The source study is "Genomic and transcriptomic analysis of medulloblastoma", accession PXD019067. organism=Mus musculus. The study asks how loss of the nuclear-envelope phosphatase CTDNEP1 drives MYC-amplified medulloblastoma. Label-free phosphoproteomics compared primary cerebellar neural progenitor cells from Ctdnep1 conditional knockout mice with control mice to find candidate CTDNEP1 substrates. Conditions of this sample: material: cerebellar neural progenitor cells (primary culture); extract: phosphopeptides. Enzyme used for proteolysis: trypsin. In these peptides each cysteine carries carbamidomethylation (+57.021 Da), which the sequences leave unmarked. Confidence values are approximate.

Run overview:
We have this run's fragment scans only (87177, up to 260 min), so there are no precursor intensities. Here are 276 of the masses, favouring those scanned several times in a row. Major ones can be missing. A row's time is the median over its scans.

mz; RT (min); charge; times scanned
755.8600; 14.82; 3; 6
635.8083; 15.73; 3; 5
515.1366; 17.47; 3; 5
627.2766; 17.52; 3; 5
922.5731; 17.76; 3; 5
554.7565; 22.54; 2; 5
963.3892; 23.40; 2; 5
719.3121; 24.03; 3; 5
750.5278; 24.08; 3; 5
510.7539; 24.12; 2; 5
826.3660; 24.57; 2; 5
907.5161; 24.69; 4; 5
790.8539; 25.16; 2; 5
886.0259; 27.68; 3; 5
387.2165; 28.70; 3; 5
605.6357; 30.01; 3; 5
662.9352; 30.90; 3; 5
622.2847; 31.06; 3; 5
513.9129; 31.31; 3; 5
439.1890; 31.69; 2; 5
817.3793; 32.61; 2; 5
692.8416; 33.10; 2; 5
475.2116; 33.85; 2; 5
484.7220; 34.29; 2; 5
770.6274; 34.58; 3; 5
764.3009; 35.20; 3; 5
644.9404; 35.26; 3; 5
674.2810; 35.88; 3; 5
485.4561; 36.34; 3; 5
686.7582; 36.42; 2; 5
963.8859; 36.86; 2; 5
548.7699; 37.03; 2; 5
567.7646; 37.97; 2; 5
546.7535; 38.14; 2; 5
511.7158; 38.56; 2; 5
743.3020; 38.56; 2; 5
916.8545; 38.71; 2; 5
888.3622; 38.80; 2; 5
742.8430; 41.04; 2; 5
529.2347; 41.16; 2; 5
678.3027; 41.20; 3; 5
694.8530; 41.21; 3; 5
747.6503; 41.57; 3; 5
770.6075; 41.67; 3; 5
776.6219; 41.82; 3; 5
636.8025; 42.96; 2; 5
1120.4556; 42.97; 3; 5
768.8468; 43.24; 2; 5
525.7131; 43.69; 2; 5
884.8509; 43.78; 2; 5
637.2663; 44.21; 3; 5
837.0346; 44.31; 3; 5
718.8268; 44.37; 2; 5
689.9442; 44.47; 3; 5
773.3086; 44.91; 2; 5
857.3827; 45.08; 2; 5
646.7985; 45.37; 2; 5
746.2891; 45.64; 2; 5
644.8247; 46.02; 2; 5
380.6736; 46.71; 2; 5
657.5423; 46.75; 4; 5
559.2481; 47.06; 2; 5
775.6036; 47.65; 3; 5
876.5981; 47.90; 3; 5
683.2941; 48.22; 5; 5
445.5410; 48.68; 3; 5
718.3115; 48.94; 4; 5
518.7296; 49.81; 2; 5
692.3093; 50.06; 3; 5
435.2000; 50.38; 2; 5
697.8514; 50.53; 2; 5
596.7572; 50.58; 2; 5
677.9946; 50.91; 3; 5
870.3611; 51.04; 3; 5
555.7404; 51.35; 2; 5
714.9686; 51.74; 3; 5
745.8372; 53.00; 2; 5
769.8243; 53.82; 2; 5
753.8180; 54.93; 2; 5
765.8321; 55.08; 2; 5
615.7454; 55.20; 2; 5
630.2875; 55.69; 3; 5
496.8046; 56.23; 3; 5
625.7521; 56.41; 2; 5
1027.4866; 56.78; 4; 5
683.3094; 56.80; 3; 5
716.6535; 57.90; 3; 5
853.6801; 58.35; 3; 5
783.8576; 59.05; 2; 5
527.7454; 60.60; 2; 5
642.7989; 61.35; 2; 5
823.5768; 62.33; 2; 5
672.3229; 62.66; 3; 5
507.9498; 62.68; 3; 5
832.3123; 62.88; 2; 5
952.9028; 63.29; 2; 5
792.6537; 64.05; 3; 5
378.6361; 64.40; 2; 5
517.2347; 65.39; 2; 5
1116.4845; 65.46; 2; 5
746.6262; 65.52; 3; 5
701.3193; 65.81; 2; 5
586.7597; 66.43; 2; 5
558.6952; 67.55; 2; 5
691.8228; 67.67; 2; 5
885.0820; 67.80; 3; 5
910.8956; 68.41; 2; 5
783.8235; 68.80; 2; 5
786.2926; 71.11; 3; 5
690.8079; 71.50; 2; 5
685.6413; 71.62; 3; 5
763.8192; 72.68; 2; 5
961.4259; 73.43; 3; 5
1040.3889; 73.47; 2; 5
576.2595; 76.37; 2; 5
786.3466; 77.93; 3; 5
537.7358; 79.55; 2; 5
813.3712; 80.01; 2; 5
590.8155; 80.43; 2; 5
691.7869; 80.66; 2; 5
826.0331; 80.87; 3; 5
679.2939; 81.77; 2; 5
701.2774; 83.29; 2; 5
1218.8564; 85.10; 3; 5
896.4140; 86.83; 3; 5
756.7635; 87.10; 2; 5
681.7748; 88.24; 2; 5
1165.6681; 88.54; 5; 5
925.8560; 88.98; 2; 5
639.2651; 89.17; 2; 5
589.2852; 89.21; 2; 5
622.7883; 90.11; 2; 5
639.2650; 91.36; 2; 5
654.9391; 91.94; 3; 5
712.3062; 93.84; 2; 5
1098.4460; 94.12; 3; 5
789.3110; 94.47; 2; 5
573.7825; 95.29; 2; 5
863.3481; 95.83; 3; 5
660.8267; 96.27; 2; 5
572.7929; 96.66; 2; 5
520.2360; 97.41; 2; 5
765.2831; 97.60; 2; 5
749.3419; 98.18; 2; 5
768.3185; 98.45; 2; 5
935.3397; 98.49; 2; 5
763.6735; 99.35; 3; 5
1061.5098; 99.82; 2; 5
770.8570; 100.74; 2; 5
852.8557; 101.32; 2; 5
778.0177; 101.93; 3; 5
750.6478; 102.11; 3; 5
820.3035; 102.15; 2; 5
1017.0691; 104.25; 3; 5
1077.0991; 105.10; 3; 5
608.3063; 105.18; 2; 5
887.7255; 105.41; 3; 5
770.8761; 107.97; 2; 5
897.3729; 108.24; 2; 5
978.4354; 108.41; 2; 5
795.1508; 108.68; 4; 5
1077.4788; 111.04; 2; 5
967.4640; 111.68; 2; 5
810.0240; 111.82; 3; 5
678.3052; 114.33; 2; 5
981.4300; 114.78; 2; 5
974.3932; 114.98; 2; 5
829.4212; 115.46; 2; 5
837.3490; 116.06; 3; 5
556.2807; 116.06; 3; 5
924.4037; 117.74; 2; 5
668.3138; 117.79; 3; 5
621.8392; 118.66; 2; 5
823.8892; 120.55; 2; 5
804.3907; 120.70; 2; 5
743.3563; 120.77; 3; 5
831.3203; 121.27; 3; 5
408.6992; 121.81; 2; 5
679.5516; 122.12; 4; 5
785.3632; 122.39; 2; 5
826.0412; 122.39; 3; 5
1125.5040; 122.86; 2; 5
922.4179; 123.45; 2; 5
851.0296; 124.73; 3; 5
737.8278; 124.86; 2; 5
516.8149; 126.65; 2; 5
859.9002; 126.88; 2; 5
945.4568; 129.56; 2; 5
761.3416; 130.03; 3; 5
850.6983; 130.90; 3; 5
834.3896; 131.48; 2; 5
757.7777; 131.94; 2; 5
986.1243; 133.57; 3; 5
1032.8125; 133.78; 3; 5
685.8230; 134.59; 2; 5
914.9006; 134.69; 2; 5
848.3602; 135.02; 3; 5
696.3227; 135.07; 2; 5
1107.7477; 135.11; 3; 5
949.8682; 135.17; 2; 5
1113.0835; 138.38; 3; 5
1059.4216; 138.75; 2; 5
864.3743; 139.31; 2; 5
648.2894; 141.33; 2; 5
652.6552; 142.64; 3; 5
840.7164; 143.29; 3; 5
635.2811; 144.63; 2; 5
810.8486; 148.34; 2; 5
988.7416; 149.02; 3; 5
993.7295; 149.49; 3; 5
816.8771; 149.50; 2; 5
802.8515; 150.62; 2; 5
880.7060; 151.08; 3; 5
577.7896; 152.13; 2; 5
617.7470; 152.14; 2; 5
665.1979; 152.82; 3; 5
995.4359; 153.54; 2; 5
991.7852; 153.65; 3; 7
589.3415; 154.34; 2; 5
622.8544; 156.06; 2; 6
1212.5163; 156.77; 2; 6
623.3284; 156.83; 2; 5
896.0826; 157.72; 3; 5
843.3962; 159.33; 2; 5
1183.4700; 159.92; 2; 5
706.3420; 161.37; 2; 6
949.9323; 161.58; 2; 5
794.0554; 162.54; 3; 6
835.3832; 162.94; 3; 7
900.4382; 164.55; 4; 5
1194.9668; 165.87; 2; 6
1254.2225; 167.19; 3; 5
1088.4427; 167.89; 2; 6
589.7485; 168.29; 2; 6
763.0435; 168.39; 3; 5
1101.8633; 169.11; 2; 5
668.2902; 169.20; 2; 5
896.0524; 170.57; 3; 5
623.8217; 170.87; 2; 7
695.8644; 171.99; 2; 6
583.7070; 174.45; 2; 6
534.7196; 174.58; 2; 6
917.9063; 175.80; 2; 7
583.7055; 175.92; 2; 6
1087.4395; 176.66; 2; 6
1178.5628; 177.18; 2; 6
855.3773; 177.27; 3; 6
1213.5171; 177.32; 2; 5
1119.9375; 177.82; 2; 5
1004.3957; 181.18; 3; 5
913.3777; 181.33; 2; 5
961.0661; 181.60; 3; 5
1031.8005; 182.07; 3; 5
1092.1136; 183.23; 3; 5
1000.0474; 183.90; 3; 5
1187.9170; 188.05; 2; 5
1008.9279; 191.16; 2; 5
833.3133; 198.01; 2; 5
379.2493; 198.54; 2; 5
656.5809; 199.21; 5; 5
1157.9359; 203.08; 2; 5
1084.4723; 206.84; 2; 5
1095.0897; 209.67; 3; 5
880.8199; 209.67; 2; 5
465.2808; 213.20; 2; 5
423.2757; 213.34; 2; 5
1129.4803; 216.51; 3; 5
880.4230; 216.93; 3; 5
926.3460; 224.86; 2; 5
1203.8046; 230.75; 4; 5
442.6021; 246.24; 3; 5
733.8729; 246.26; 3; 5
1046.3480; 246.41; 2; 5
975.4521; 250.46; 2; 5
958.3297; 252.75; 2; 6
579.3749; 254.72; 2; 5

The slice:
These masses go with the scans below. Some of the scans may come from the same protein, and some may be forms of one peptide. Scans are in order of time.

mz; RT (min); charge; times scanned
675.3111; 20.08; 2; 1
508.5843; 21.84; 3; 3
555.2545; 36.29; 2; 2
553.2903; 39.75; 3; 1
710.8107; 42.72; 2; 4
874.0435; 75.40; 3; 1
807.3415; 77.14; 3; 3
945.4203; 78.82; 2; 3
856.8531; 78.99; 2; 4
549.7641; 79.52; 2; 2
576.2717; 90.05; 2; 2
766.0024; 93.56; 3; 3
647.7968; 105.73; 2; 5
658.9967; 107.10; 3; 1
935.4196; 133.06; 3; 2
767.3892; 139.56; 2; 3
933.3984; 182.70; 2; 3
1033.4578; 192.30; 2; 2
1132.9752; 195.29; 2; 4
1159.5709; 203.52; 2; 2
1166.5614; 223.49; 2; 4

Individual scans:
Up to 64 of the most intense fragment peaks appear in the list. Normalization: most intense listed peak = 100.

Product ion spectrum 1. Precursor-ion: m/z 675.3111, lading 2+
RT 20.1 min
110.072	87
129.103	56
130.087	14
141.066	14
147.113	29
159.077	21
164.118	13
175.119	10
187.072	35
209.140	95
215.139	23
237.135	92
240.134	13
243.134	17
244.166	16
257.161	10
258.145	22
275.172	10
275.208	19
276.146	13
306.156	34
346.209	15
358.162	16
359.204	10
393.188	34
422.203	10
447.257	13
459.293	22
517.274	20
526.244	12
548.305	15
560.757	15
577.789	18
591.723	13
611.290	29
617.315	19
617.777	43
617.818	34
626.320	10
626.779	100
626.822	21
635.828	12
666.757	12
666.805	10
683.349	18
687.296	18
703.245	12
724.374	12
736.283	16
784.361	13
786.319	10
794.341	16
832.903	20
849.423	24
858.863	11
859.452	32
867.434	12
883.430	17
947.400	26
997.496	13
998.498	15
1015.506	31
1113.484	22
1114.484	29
Annotation:
  147.113 y1 +K
  275.172 y2 +Q
  346.209 y3 +A
  447.257 y4 +T
  548.305 y5 +T
  859.452 y8 +PDV
  1113.484 y10 +SS[Phospho]
  237.135 b2 +HV
  703.245 b6
  129.103 y1-H2O
  130.087 y1-NH3
  257.161 y2-H2O
  258.145 y2-NH3
  1015.506 y10-H3PO4
  306.156 b3-H2O
  393.188 b4-H3PO4
  209.140 a2
  626.320 parent-H3PO4^2
  110.072 immonium H
  1114.484 y10 13C
First choice: HVSS[Phospho]PDVTTAQK
Confidence: low, 55%
Next best: HVS[Phospho]SPDVTTAQK, low, 40%
Too few site-determining ions to place the modification firmly.
Protein: Tyrosyl-DNA phosphodiesterase 1 (Tdp1, Q8BJ37)

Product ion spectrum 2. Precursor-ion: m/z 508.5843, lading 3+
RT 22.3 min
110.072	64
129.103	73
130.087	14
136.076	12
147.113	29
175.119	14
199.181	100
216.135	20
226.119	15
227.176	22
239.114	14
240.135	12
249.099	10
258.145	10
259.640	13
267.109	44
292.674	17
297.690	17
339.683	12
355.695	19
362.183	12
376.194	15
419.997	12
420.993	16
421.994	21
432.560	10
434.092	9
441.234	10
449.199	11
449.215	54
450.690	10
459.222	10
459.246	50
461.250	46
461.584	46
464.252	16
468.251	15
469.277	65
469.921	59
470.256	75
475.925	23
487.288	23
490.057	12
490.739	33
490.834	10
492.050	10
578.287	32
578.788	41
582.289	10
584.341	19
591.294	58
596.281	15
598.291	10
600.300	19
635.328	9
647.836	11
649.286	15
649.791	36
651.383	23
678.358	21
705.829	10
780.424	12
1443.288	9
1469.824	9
Annotation:
  147.113 y1 +K
  487.288 y4 +PKD
  584.341 y5 +P
  292.674 y5^2
  649.286 y11^2
  705.829 y12^2 +L
  227.176 b2 +LL
  129.103 y1-H2O
  130.087 y1-NH3
  469.277 y4-H2O
  600.300 y11-H3PO4^2
  199.181 a2
  475.925 parent-H3PO4^3
First choice: LLSKDDTS[Phospho]PPKDK
Confidence: medium, 65%
Next best: LLSKDDT[Phospho]SPPKDK, very low, 15%; LLS[Phospho]KDDTSPPKDK, very low, 10%
Too few site-determining ions to place the modification firmly.
Protein: Rho GTPase-activating protein 21 (Arhgap21, Q6DFV3)

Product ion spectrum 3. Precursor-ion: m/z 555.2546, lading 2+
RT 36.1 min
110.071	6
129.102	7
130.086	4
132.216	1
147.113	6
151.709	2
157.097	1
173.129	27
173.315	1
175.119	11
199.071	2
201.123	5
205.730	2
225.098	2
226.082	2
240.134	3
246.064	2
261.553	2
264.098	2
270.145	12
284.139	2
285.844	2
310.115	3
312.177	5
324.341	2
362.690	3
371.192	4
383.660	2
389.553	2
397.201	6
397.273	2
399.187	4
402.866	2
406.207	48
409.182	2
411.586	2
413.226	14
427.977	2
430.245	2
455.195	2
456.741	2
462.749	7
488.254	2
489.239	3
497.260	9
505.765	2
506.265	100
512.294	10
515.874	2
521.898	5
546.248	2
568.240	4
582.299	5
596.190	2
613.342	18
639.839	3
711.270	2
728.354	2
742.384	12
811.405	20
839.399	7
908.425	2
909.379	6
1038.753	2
Annotation:
  175.119 y1 +R
  312.177 y2 +H
  413.226 y3 +T
  512.294 y4 +V
  613.342 y5 +T
  742.384 y6 +E
  909.379 y7 +S[Phospho]
  455.195 y7^2
  201.123 b2 +SL
  362.690 y6-H2O^2
  811.405 y7-H3PO4
  406.207 y7-H3PO4^2
  462.749 y8-H3PO4^2
  270.145 b3-H3PO4
  399.187 b4-H3PO4
  173.129 a2
  506.265 parent-H3PO4^2
  546.248 parent-H2O^2
  110.071 immonium H
First choice: SLS[Phospho]ETVTHR
Confidence: high, 99%
Next best: none
Protein: Ral GTPase activating protein, alpha subunit 1 (Ralgapa1, A0A2I3BRX9)

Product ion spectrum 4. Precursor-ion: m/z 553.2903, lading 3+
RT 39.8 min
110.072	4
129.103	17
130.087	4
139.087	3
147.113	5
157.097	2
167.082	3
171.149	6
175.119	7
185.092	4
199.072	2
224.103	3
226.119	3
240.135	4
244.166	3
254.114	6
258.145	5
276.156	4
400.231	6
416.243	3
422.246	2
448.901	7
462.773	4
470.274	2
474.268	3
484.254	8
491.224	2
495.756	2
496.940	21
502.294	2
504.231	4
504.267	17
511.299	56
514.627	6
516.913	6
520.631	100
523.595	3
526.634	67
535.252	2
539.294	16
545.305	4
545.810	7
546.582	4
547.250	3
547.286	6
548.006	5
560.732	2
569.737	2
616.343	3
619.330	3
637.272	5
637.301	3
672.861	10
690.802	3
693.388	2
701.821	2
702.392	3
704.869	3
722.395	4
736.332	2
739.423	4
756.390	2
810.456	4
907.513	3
Annotation:
  175.119 y1 +R
  400.231 y3 +PQ
  462.773 y8^2
  511.299 y9^2 +P
  448.901 y11^3 +RS[Phospho]
  470.274 b4
  637.272 b5 +S[Phospho]
  739.423 y6-NH3
  810.456 y7-NH3
  907.513 y8-NH3
  502.294 y9-H2O^2
  545.810 y10-H3PO4^2
  539.294 b5-H3PO4
  693.388 b13-H3PO4^2
  171.149 a2
  520.631 parent-H3PO4^3
  547.286 parent-H2O^3
  226.119 int(PQ)
First choice: VVDRS[Phospho]PPASLRPQR
Confidence: fairly high, 90%
Next best: none
Protein: Tyrosyl-DNA phosphodiesterase 1 (Tdp1, Q8BJ37)

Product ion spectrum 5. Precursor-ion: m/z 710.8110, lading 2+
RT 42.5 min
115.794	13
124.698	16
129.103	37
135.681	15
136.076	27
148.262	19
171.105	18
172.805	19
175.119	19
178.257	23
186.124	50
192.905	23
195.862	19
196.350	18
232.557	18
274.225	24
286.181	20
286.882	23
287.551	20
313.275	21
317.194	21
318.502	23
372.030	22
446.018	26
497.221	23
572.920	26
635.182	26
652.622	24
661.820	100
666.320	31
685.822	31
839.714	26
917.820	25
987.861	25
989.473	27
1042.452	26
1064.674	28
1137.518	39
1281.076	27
Annotation:
  175.119 y1 +R
  317.194 y3 +AA
  666.320 y6 +FSD
  186.124 b2 +KG
  1137.518 y11-H3PO4
  661.820 parent-H3PO4^2
First choice: KGSSS[Phospho]EVFSDAAR
Confidence: very low, 35%
Next best: KGSS[Phospho]SEVFSDAAR, very low, 30%; KGS[Phospho]SSEVFSDAAR, very low, 20%
Too few site-determining ions to place the modification firmly.
Protein: Rho GTPase-activating protein 21 (Arhgap21, Q6DFV3)

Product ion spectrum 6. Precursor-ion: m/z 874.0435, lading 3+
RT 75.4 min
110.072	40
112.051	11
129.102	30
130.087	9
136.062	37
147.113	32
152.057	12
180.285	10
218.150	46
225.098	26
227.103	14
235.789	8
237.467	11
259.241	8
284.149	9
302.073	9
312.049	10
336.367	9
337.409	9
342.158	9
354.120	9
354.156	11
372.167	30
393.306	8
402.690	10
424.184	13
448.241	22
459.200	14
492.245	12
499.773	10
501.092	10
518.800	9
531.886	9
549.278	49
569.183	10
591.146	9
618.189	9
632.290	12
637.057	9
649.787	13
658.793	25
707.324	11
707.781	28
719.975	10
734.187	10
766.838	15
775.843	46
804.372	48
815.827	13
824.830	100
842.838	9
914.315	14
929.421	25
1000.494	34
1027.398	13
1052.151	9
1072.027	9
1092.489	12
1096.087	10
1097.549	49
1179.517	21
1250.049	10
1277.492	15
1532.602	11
Annotation:
  147.113 y1 +K
  218.150 y2 +A
  448.241 y4 +TE
  707.324 y7 +SDG
  804.372 y8 +P
  402.690 y8^2
  1000.494 y10 +PV
  1097.549 y11 +P
  549.278 y11^2
  129.102 y1-H2O
  130.087 y1-NH3
First choice: QENSSNSS[Phospho]PAPETNPPVPSDGTEAK
Confidence: low, 45%
Next best: QENS[Phospho]SNSSPAPETNPPVPSDGTEAK, very low, 15%; QENSSNS[Phospho]SPAPETNPPVPSDGTEAK, very low, 15%; QENSS[Phospho]NSSPAPETNPPVPSDGTEAK, very low, 10%
Too few site-determining ions to place the modification firmly.
Protein: B-cell CLL/lymphoma 7 protein family member A (Bcl7a, Q9CXE2)

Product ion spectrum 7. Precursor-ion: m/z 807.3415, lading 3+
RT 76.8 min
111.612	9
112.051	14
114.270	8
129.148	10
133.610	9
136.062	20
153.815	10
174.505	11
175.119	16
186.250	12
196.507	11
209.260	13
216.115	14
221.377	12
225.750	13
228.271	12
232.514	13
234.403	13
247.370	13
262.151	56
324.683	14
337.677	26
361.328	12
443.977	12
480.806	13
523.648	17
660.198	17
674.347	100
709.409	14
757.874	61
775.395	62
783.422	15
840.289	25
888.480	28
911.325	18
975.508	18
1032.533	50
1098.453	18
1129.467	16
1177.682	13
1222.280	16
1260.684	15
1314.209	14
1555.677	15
Annotation:
  175.119 y1 +R
  262.151 y2 +S
  674.347 y6
  337.677 y6^2
  775.395 y7 +T
  888.480 y8 +L
  975.508 y9 +S
  1032.533 y10 +G
  840.289 b7
  911.325 b8 +A
First choice: RNS[Phospho]EGSEASCTEGSLTPSLDSR
Confidence: low, 55%
Next best: RNSEGS[Phospho]EASCTEGSLTPSLDSR, very low, 35%
Too few site-determining ions to place the modification firmly.
Protein: Rho GTPase-activating protein 21 (Arhgap21, Q6DFV3)

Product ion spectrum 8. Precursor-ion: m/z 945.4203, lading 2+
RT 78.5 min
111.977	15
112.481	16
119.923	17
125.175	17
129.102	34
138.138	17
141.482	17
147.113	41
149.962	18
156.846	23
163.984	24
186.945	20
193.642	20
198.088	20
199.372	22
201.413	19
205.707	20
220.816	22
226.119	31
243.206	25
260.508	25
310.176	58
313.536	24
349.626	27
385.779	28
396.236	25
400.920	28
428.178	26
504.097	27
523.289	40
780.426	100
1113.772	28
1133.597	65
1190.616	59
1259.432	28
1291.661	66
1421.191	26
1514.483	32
Annotation:
  147.113 y1 +K
  310.176 y2 +Y
  523.289 y5 +GGV
  780.426 y8 +GSL
  1133.597 y11 +PQQ
  1190.616 y12 +G
  1291.661 y13 +T
  129.102 y1-H2O
First choice: S[Phospho]SSQETGPQQGSLGGVYK
Confidence: very low, 30%
Next best: SSS[Phospho]QETGPQQGSLGGVYK, very low, 30%; SS[Phospho]SQETGPQQGSLGGVYK, very low, 25%
Too few site-determining ions to place the modification firmly.
Protein: Ral GTPase activating protein, alpha subunit 1 (Ralgapa1, A0A2I3BRX9)

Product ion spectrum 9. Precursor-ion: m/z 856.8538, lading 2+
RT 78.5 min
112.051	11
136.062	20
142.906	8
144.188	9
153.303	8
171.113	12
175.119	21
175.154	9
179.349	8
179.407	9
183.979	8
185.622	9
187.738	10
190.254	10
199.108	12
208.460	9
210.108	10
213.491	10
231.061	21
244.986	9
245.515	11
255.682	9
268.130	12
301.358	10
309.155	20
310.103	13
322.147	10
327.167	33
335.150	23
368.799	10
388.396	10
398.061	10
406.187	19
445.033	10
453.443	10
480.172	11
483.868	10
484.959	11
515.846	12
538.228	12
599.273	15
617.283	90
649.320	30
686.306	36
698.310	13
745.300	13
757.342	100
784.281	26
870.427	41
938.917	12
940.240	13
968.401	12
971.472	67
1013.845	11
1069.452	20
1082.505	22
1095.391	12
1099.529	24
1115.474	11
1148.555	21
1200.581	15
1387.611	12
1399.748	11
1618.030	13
Annotation:
  175.119 y1 +R
  335.150 y2 +C
  406.187 y3 +A
  617.283 y5 +PN
  784.281 y6 +S[Phospho]
  968.401 y8 +LA
  1069.452 y9 +T
  698.310 y12^2 +PTQ
  231.061 b2 +DD
  745.300 b7
  686.306 y6-H3PO4
  757.342 y7-H3PO4
  870.427 y8-H3PO4
  971.472 y9-H3PO4
  1099.529 y10-H3PO4
  1200.581 y11-H3PO4
  649.320 y12-H3PO4^2
  171.113 int(PT-CO)
  199.108 int(PT)
  309.155 int(PTQ-H2O)
  327.167 int(PTQ)
First choice: DDSPTQTLAS[Phospho]PNACR
Confidence: high, 99%
Next best: none
Protein: TBC1 domain family member 15 (Tbc1d15, Q9CXF4)

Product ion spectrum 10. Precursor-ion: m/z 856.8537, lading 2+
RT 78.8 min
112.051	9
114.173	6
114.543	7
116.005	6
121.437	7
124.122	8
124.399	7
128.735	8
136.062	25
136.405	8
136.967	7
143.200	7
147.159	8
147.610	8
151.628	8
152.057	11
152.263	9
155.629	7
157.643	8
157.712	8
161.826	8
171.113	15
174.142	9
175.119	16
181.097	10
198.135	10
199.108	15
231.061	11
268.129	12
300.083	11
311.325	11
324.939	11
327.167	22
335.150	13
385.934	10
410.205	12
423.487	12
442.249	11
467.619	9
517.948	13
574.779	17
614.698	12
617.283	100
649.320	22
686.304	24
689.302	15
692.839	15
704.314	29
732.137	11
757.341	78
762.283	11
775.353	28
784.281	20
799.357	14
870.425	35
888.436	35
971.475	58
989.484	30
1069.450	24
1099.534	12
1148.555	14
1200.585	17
Same precursor as scan 9 and at about the same time. The peaks in common include that scan's b2, y1, y2, y5, y6 and y9.
Annotation:
  175.119 y1 +R
  335.150 y2 +C
  617.283 y5 +PNA
  784.281 y6 +S[Phospho]
  1069.450 y9 +TLA
  231.061 b2 +DD
  686.304 y6-H3PO4
  757.341 y7-H3PO4
  870.425 y8-H3PO4
  971.475 y9-H3PO4
  1099.534 y10-H3PO4
  1200.585 y11-H3PO4
  649.320 y12-H3PO4^2
  689.302 y12-H2O^2
  692.839 y13-H3PO4^2
  300.083 b3-H2O
  171.113 int(PT-CO)
  181.097 int(PT-H2O)
  199.108 int(PT)
  327.167 int(PTQ)
First choice: DDSPTQTLAS[Phospho]PNACR
Confidence: fairly high, 95%
Next best: none
Protein: TBC1 domain family member 15 (Tbc1d15, Q9CXF4)

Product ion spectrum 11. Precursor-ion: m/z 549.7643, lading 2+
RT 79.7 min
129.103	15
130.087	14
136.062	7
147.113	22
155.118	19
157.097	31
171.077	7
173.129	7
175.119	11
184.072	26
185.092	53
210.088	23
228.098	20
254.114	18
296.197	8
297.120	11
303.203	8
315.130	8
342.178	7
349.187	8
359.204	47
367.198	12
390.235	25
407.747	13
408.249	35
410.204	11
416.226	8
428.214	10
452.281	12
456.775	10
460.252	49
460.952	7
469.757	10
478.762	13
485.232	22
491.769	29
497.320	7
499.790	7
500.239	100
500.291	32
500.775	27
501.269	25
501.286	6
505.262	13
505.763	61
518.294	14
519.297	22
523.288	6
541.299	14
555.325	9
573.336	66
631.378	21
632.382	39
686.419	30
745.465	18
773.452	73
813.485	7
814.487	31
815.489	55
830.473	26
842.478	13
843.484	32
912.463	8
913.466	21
Annotation:
  175.119 y1 +R
  359.204 y3 +PS
  460.252 y4 +T
  573.336 y5 +L
  686.419 y6 +L
  773.452 y7 +S
  830.473 y8 +G
  342.178 y3-NH3
  555.325 y5-H2O
  171.077 b2-H3PO4
  228.098 b3-H3PO4
  315.130 b4-H3PO4
  428.214 b5-H3PO4
  541.299 b6-H3PO4
  500.775 parent-H3PO4^2
First choice: S[Phospho]TGSLLTPSR
Confidence: medium, 70%
Next best: ST[Phospho]GSLLTPSR, very low, 25%
Too few site-determining ions to place the modification firmly.
Protein: Rho GTPase-activating protein 21 (Arhgap21, Q6DFV3)

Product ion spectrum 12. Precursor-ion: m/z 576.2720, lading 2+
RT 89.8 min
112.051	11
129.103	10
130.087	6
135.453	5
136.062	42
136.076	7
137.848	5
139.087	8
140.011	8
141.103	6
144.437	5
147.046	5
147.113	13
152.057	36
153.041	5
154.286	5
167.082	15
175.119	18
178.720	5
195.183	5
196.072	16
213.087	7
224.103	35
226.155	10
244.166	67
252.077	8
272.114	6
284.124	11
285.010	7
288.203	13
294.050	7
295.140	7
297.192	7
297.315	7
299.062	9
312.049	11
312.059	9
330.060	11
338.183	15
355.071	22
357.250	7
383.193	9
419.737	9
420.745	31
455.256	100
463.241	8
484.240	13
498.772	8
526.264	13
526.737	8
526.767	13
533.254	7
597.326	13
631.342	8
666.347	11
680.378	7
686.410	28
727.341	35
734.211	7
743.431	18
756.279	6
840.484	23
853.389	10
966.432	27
Annotation:
  147.113 y1 +K
  244.166 y2 +P
  357.250 y3 +I
  686.410 y6 +SLE
  743.431 y7 +G
  840.484 y8 +P
  420.745 y8^2
  312.059 b3 +GSS[Phospho]
  129.103 y1-H2O
  130.087 y1-NH3
  226.155 y2-H2O
  455.256 y9-H3PO4^2
  498.772 y10-H3PO4^2
  294.050 b3-H2O
  484.240 int(PGSLE)
  597.326 int(PGSLEI)
First choice: GSS[Phospho]PGSLEIPK
Confidence: high, 98%
Next best: none
Protein: Ral GTPase activating protein, alpha subunit 1 (Ralgapa1, A0A2I3BRX9)

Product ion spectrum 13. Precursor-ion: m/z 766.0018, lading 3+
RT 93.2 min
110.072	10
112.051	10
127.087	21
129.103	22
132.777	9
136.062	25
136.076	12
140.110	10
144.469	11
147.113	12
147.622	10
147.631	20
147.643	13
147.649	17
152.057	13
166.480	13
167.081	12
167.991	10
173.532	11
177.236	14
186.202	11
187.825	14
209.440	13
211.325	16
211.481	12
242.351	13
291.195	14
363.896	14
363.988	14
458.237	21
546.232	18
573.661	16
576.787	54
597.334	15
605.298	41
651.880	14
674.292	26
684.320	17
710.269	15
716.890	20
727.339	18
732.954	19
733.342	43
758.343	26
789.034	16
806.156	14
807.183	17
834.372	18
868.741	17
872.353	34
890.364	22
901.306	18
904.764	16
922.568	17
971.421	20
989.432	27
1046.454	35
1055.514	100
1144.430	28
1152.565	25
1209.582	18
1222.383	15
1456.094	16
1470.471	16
Annotation:
  147.113 y1 +K
  458.237 y4 +HSS
  758.343 y7 +DGQ
  1055.514 y10 +PSL
  1152.565 y11 +P
  576.787 y11^2
  1209.582 y12 +G
  605.298 y12^2
  901.306 b7
  1144.430 b10 +SVG
  129.103 y1-H2O
  546.232 b5-H3PO4
  674.292 b6-H3PO4
  890.364 b8-H3PO4
  989.432 b9-H3PO4
  1046.454 b10-H3PO4
  733.342 parent-H3PO4^3
  110.072 immonium H
First choice: [Gln->pyro-Glu]-QLS[Phospho]HDQESVGPPSLDGQHSSK
Confidence: high, 98%
Next best: none
Protein: Rho GTPase-activating protein 21 (Arhgap21, Q6DFV3)

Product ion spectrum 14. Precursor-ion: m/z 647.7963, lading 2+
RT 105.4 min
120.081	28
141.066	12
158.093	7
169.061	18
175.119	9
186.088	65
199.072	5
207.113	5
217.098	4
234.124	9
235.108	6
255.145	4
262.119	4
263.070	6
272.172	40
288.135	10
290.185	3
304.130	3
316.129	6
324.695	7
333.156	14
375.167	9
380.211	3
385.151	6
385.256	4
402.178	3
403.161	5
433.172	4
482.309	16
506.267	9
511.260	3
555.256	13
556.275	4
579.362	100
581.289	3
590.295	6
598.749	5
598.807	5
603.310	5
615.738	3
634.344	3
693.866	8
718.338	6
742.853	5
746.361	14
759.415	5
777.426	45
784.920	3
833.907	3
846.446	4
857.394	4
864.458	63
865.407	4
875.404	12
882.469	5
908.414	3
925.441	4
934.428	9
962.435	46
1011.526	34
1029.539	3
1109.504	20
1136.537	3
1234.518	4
Annotation:
  175.119 y1 +R
  272.172 y2 +P
  385.256 y3 +L
  482.309 y4 +P
  579.362 y5 +P
  290.185 y5^2
  746.361 y6 +S[Phospho]
  875.404 y7 +E
  962.435 y8 +S
  1109.504 y9 +F
  555.256 y9^2
  186.088 b2 +AN
  333.156 b3 +F
  255.145 y2-NH3
  324.695 y6-H3PO4^2
  777.426 y7-H3PO4
  857.394 y7-H2O
  864.458 y8-H3PO4
  1011.526 y9-H3PO4
  506.267 y9-H3PO4^2
  169.061 b2-NH3
  316.129 b3-NH3
  402.178 b4-H2O
  403.161 b4-NH3
  925.441 b9-H3PO4
  158.093 a2
  598.807 parent-H3PO4^2
  207.113 int(FS-CO)
  217.098 int(FS-H2O)
  234.124 int(NF-CO)
  235.108 int(FS)
  262.119 int(NF)
  120.081 immonium F
First choice: ANFSES[Phospho]PPLPR
Confidence: high, 99%
Next best: none
Protein: Proline rich 36 (Prr36, E9PV26)

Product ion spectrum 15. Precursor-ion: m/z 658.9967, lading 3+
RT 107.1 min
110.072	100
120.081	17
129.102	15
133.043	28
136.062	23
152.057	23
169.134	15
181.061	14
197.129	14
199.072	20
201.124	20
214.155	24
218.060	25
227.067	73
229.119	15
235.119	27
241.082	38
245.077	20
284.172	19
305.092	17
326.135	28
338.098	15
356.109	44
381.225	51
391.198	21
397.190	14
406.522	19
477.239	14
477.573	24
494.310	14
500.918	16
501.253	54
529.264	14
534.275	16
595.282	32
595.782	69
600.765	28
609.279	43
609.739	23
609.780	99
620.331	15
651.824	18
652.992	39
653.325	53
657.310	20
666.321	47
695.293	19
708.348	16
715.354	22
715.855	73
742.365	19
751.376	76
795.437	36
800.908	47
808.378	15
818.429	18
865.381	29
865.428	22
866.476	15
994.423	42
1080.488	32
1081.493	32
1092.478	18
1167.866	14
Annotation:
  284.172 y2 +HK
  381.225 y3 +P
  494.310 y4 +L
  795.437 y7 +DSV
  866.476 y8 +A
  129.102 y1-H2O
  818.429 y15-H3PO4^2
  715.354 b6-H2O
  1092.478 b9-NH3
  214.155 a2
  652.992 parent-H2O^3
  653.325 parent-NH3^3
  110.072 immonium H
  120.081 immonium F
First choice: QIS[Phospho]PVKFNDADSVLPHK
Confidence: fairly high, 90%
Next best: none
Protein: Tyrosyl-DNA phosphodiesterase 1 (Tdp1, Q8BJ37)

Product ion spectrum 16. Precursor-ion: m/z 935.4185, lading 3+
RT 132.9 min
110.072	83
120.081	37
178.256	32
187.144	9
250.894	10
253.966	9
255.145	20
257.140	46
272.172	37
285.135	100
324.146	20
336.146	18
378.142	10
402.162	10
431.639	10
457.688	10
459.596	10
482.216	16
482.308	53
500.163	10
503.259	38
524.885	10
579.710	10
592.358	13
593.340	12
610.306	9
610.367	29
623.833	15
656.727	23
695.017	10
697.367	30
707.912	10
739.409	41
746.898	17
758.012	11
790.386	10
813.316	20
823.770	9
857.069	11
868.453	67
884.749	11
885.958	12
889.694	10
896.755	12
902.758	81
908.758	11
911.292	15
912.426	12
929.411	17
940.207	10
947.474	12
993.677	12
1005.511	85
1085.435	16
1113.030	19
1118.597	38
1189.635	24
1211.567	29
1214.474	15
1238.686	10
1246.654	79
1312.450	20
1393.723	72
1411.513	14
Annotation:
  272.172 y2 +PR
  482.308 y4 +PL
  610.367 y5 +Q
  739.409 y6 +E
  868.453 y7 +E
  1005.511 y8 +H
  503.259 y8^2
  1118.597 y9 +L
  1189.635 y10 +A
  1246.654 y11 +G
  623.833 y11^2
  1393.723 y12 +F
  697.367 y12^2
  746.898 y13^2 +V
  947.474 y17^2
  1113.030 y20^2 +SED
  285.135 b2 +HF
  911.292 b7
  1312.450 b11
  656.727 b11^2
  1411.513 b12 +V
  255.145 y2-NH3
  593.340 y5-NH3
  1211.567 y22-H3PO4^2
  482.216 b4-H3PO4
  813.316 b7-H3PO4
  457.688 b8-H3PO4^2
  1085.435 b10-H3PO4
  1214.474 b11-H3PO4
  257.140 a2
  902.758 parent-H3PO4^3
  929.411 parent-H2O^3
  402.162 int(TGNE)
  110.072 immonium H
  120.081 immonium F
First choice: HFS[Phospho]QSEDTGNEVFGALHEEQPLPR
Confidence: medium, 80%
Next best: HFSQS[Phospho]EDTGNEVFGALHEEQPLPR, very low, 20%
Too few site-determining ions to place the modification firmly.
Protein: Ral GTPase activating protein, alpha subunit 1 (Ralgapa1, A0A2I3BRX9)

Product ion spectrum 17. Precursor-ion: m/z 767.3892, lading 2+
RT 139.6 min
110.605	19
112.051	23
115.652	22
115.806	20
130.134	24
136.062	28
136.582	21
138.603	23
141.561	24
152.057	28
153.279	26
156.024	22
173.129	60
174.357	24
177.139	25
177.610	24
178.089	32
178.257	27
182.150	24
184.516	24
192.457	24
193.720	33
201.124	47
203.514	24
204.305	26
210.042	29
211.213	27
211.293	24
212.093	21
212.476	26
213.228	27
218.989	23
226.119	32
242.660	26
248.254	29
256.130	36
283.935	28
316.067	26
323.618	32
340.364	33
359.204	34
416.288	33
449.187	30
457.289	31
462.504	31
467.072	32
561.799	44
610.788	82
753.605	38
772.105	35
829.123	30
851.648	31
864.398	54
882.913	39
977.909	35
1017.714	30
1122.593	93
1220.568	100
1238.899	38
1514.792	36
Annotation:
  359.204 y3 +PSR
  864.398 y7
  1220.568 y11
  610.788 y11^2
  201.124 b2 +SL
  1122.593 y11-H3PO4
  561.799 y11-H3PO4^2
  173.129 a2
  256.130 int(PSA)
First choice: SLIPSATPQLS[Phospho]PSR
Confidence: fairly high, 85%
Next best: none
Protein: Proline rich 36 (Prr36, E9PV26)

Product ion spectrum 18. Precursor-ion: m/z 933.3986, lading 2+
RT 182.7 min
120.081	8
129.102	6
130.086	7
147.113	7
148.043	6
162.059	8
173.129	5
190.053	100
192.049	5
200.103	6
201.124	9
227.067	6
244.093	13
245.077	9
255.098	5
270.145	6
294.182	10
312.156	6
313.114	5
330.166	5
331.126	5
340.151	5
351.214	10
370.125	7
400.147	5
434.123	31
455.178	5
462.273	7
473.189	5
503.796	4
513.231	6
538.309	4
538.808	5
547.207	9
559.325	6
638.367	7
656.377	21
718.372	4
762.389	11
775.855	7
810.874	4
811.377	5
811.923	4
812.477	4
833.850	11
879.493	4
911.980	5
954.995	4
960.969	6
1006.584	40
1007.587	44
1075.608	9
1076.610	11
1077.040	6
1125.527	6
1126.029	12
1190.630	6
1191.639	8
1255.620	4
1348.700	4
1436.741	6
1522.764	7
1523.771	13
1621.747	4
Annotation:
  147.113 y1 +K
  294.182 y2 +F
  833.850 y14^2
  200.103 b2 +AQ
  129.102 y1-H2O
  130.086 y1-NH3
  120.081 immonium F
First choice: AQPSSSEDELDS[Phospho]VFFK
Confidence: low, 40%
Next best: AQPSSS[Phospho]EDELDSVFFK, very low, 10%; AQPS[Phospho]SSEDELDSVFFK, very low, 5%
Too few site-determining ions to place the modification firmly.
Protein: Rho GTPase-activating protein 21 (Arhgap21, Q6DFV3), if the peptide is right

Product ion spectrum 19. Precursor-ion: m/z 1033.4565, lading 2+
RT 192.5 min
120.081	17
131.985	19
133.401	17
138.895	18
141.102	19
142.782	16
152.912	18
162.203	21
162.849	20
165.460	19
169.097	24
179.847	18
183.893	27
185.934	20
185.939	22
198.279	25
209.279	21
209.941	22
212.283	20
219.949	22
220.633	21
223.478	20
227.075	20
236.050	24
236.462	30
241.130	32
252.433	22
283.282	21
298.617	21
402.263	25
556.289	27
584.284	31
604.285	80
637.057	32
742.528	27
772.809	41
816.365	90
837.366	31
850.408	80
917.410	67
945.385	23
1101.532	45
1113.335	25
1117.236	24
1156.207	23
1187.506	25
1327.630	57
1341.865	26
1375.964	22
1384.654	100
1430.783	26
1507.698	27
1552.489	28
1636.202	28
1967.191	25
Annotation:
  604.285 y4
  816.365 y6 +PD
  917.410 y7 +T
  1101.532 y9 +AL
  1327.630 y11 +PE
  1384.654 y12 +G
  850.408 y15^2 +PAF
  584.284 b7-H3PO4
  120.081 immonium F
First choice: AGS[Phospho]APAFGPEALTPDWENR
Confidence: fairly high, 90%
Next best: none
Protein: Proteasome subunit beta type-6 (Psmb6, Q60692)

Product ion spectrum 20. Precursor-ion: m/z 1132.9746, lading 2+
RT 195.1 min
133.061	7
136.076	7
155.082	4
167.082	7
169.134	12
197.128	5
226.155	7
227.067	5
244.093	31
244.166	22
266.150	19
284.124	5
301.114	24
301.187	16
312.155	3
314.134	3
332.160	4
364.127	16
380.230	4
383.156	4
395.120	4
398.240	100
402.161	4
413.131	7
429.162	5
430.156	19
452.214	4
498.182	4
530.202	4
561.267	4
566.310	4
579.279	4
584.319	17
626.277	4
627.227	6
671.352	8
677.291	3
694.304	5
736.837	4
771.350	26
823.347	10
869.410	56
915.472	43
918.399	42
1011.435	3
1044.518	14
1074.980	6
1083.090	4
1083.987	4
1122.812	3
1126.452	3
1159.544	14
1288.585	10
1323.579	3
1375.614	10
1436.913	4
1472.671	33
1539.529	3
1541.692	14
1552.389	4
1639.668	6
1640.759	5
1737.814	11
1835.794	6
Annotation:
  244.166 y2 +PK
  301.187 y3 +G
  398.240 y4 +P
  584.319 y5 +W
  671.352 y6 +S
  915.472 y8 +PF
  1044.518 y9 +E
  1159.544 y10 +D
  1288.585 y11 +E
  1375.614 y12 +S
  1472.671 y13 +P
  736.837 y13^2
  1639.668 y14 +S[Phospho]
  1835.794 y16 +PV
  918.399 y16^2
  1011.435 y18^2 +GE
  244.093 b2 +DQ
  301.114 b3 +G
  430.156 b4 +E
  626.277 b6 +PV
  226.155 y2-H2O
  380.230 y4-H2O
  1541.692 y14-H3PO4
  771.350 y14-H3PO4^2
  1640.759 y15-H3PO4
  1737.814 y16-H3PO4
  869.410 y16-H3PO4^2
  227.067 b2-NH3
  413.131 b4-NH3
  402.161 a4
  1083.987 parent-H3PO4^2
  155.082 int(PG)
  169.134 int(PV-CO)
  197.128 int(PV)
  284.124 int(GEP)
  314.134 int(PSE)
  332.160 int(PFS)
  364.127 int(PVS[Phospho])
  429.162 int(PSED)
First choice: DQGEPVS[Phospho]PSEDEPFSWPGPK
Confidence: high, 99%
Next best: none
Protein: Rho GTPase-activating protein 21 (Arhgap21, Q6DFV3)

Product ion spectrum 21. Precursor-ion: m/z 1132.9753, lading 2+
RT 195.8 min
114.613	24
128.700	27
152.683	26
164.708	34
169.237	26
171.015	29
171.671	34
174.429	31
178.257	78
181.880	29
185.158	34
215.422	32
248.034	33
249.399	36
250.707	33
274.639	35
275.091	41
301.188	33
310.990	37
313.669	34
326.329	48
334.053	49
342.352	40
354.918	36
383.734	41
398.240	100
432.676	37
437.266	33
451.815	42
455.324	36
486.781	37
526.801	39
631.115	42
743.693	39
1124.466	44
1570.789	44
Annotation:
  301.188 y3 +GPK
  398.240 y4 +P
  1124.466 parent-NH3^2
First choice: DQGEPVS[Phospho]PSEDEPFSWPGPK
Confidence: very low, 35%
Next best: DQGEPVSPSEDEPFS[Phospho]WPGPK, very low, 20%; DQGEPVSPS[Phospho]EDEPFSWPGPK, very low, 5%
Too few site-determining ions to place the modification firmly.
Protein: Rho GTPase-activating protein 21 (Arhgap21, Q6DFV3), if the peptide is right

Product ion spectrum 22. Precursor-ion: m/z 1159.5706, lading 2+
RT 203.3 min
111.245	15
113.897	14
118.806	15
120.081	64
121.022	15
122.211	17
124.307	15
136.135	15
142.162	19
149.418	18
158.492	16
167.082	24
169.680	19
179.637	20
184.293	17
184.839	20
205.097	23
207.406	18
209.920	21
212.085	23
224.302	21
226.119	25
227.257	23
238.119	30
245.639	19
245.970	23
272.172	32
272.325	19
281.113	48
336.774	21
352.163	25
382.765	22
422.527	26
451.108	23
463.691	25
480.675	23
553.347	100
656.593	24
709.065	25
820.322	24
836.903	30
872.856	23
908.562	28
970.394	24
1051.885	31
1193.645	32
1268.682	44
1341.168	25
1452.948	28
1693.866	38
Annotation:
  272.172 y2 +PR
  553.347 y5 +PAI
  908.562 y8 +LEL
  1268.682 y12
  1193.645 y11-H2O
  1693.866 y16-H3PO4
First choice: TSPQLS[Phospho]ENLGTSDLELPAIPR
Confidence: medium, 65%
Next best: TS[Phospho]PQLSENLGTSDLELPAIPR, very low, 10%
Too few site-determining ions to place the modification firmly.
Protein: Rho GTPase-activating protein 21 (Arhgap21, Q6DFV3), if the peptide is right

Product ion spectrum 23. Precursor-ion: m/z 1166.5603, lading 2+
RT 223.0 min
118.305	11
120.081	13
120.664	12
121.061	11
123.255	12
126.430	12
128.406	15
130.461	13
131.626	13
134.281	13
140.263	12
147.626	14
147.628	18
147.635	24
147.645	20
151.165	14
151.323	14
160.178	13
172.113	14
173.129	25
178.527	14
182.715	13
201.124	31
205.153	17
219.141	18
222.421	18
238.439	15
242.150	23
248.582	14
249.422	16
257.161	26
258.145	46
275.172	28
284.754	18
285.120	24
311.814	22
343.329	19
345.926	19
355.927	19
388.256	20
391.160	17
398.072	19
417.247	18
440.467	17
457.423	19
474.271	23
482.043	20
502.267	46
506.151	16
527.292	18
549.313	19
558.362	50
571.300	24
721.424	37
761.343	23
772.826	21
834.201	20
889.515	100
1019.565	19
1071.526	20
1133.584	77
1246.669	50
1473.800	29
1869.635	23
Annotation:
  275.172 y2 +QK
  388.256 y3 +I
  558.362 y5 +GL
  721.424 y6 +Y
  889.515 y8 +PA
  1133.584 y10 +DE
  1246.669 y11 +L
  1473.800 y13 +NL
  201.124 b2 +SL
  257.161 y2-H2O
  258.145 y2-NH3
  761.343 b7-H3PO4
  173.129 a2
  391.160 int(FEN)
  502.267 int(PAYGL)
  120.081 immonium F
First choice: SLSQS[Phospho]FENLLDEPAYGLIQK
Confidence: low, 60%
Next best: SLS[Phospho]QSFENLLDEPAYGLIQK, very low, 25%; S[Phospho]LSQSFENLLDEPAYGLIQK, very low, 5%
Too few site-determining ions to place the modification firmly.
Protein: TBC1 domain family member 15 (Tbc1d15, Q9CXF4)

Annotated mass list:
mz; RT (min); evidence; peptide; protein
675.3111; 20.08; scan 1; HVSS[Phospho]PDVTTAQK (site uncertain); Tdp1
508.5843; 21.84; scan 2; LLSKDDTS[Phospho]PPKDK (site uncertain); Arhgap21
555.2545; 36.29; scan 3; SLS[Phospho]ETVTHR; Ralgapa1
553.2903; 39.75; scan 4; VVDRS[Phospho]PPASLRPQR; Tdp1
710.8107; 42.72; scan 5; KGSSS[Phospho]EVFSDAAR (site uncertain); Arhgap21
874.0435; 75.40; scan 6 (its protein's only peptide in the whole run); QENSSNSS[Phospho]PAPETNPPVPSDGTEAK (site uncertain); Bcl7a (rests on one peptide)
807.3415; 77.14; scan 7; RNS[Phospho]EGSEASCTEGSLTPSLDSR (site uncertain); Arhgap21
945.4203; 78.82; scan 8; S[Phospho]SSQETGPQQGSLGGVYK (site uncertain); Ralgapa1
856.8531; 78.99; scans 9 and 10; DDSPTQTLAS[Phospho]PNACR; Tbc1d15
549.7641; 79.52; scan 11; S[Phospho]TGSLLTPSR (site uncertain); Arhgap21
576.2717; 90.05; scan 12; GSS[Phospho]PGSLEIPK; Ralgapa1
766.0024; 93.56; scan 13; [Gln->pyro-Glu]-QLS[Phospho]HDQESVGPPSLDGQHSSK; Arhgap21
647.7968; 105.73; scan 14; ANFSES[Phospho]PPLPR; Prr36
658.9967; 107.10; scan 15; QIS[Phospho]PVKFNDADSVLPHK; Tdp1
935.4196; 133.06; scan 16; HFS[Phospho]QSEDTGNEVFGALHEEQPLPR (site uncertain); Ralgapa1
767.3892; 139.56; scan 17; SLIPSATPQLS[Phospho]PSR; Prr36
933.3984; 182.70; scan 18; AQPSSSEDELDS[Phospho]VFFK (only a guess); Arhgap21, if the peptide is right
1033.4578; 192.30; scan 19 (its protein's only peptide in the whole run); AGS[Phospho]APAFGPEALTPDWENR; Psmb6 (rests on one peptide)
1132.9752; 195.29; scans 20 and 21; DQGEPVS[Phospho]PSEDEPFSWPGPK; Arhgap21
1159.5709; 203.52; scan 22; TSPQLS[Phospho]ENLGTSDLELPAIPR (uncertain); Arhgap21, if the peptide is right
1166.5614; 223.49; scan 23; SLSQS[Phospho]FENLLDEPAYGLIQK (site uncertain); Tbc1d15

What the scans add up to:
- Scans 1, 4 and 15: 3 peptides of Tyrosyl-DNA phosphodiesterase 1 (Tdp1, Q8BJ37). These scans cover residues 59-75 and 116-141 of its 609 residues.
- Scans 2, 5, 7, 11, 13 and 20: 6 peptides of Rho GTPase-activating protein 21 (Arhgap21, Q6DFV3). These scans cover residues 36-55, 849-869, 916-928, 1102-1114, 1654-1675 and 1729-1738 of its 1945 residues. Scans 18, 21 and 22 may belong here too.
- Scans 3, 8, 12 and 16: 4 peptides of Ral GTPase activating protein, alpha subunit 1 (Ralgapa1, A0A2I3BRX9). These scans cover residues 770-793, 1079-1087, 1206-1223 and 1314-1324 of its 2538 residues.
- Scans 9, 10 and 23: 2 peptides of TBC1 domain family member 15 (Tbc1d15, Q9CXF4). These scans cover residues 201-220 and 653-667 of its 671 residues.
- Scans 14 and 17: 2 peptides of Proline rich 36 (Prr36, E9PV26). These scans cover residues 278-291 and 514-524 of its 1098 residues.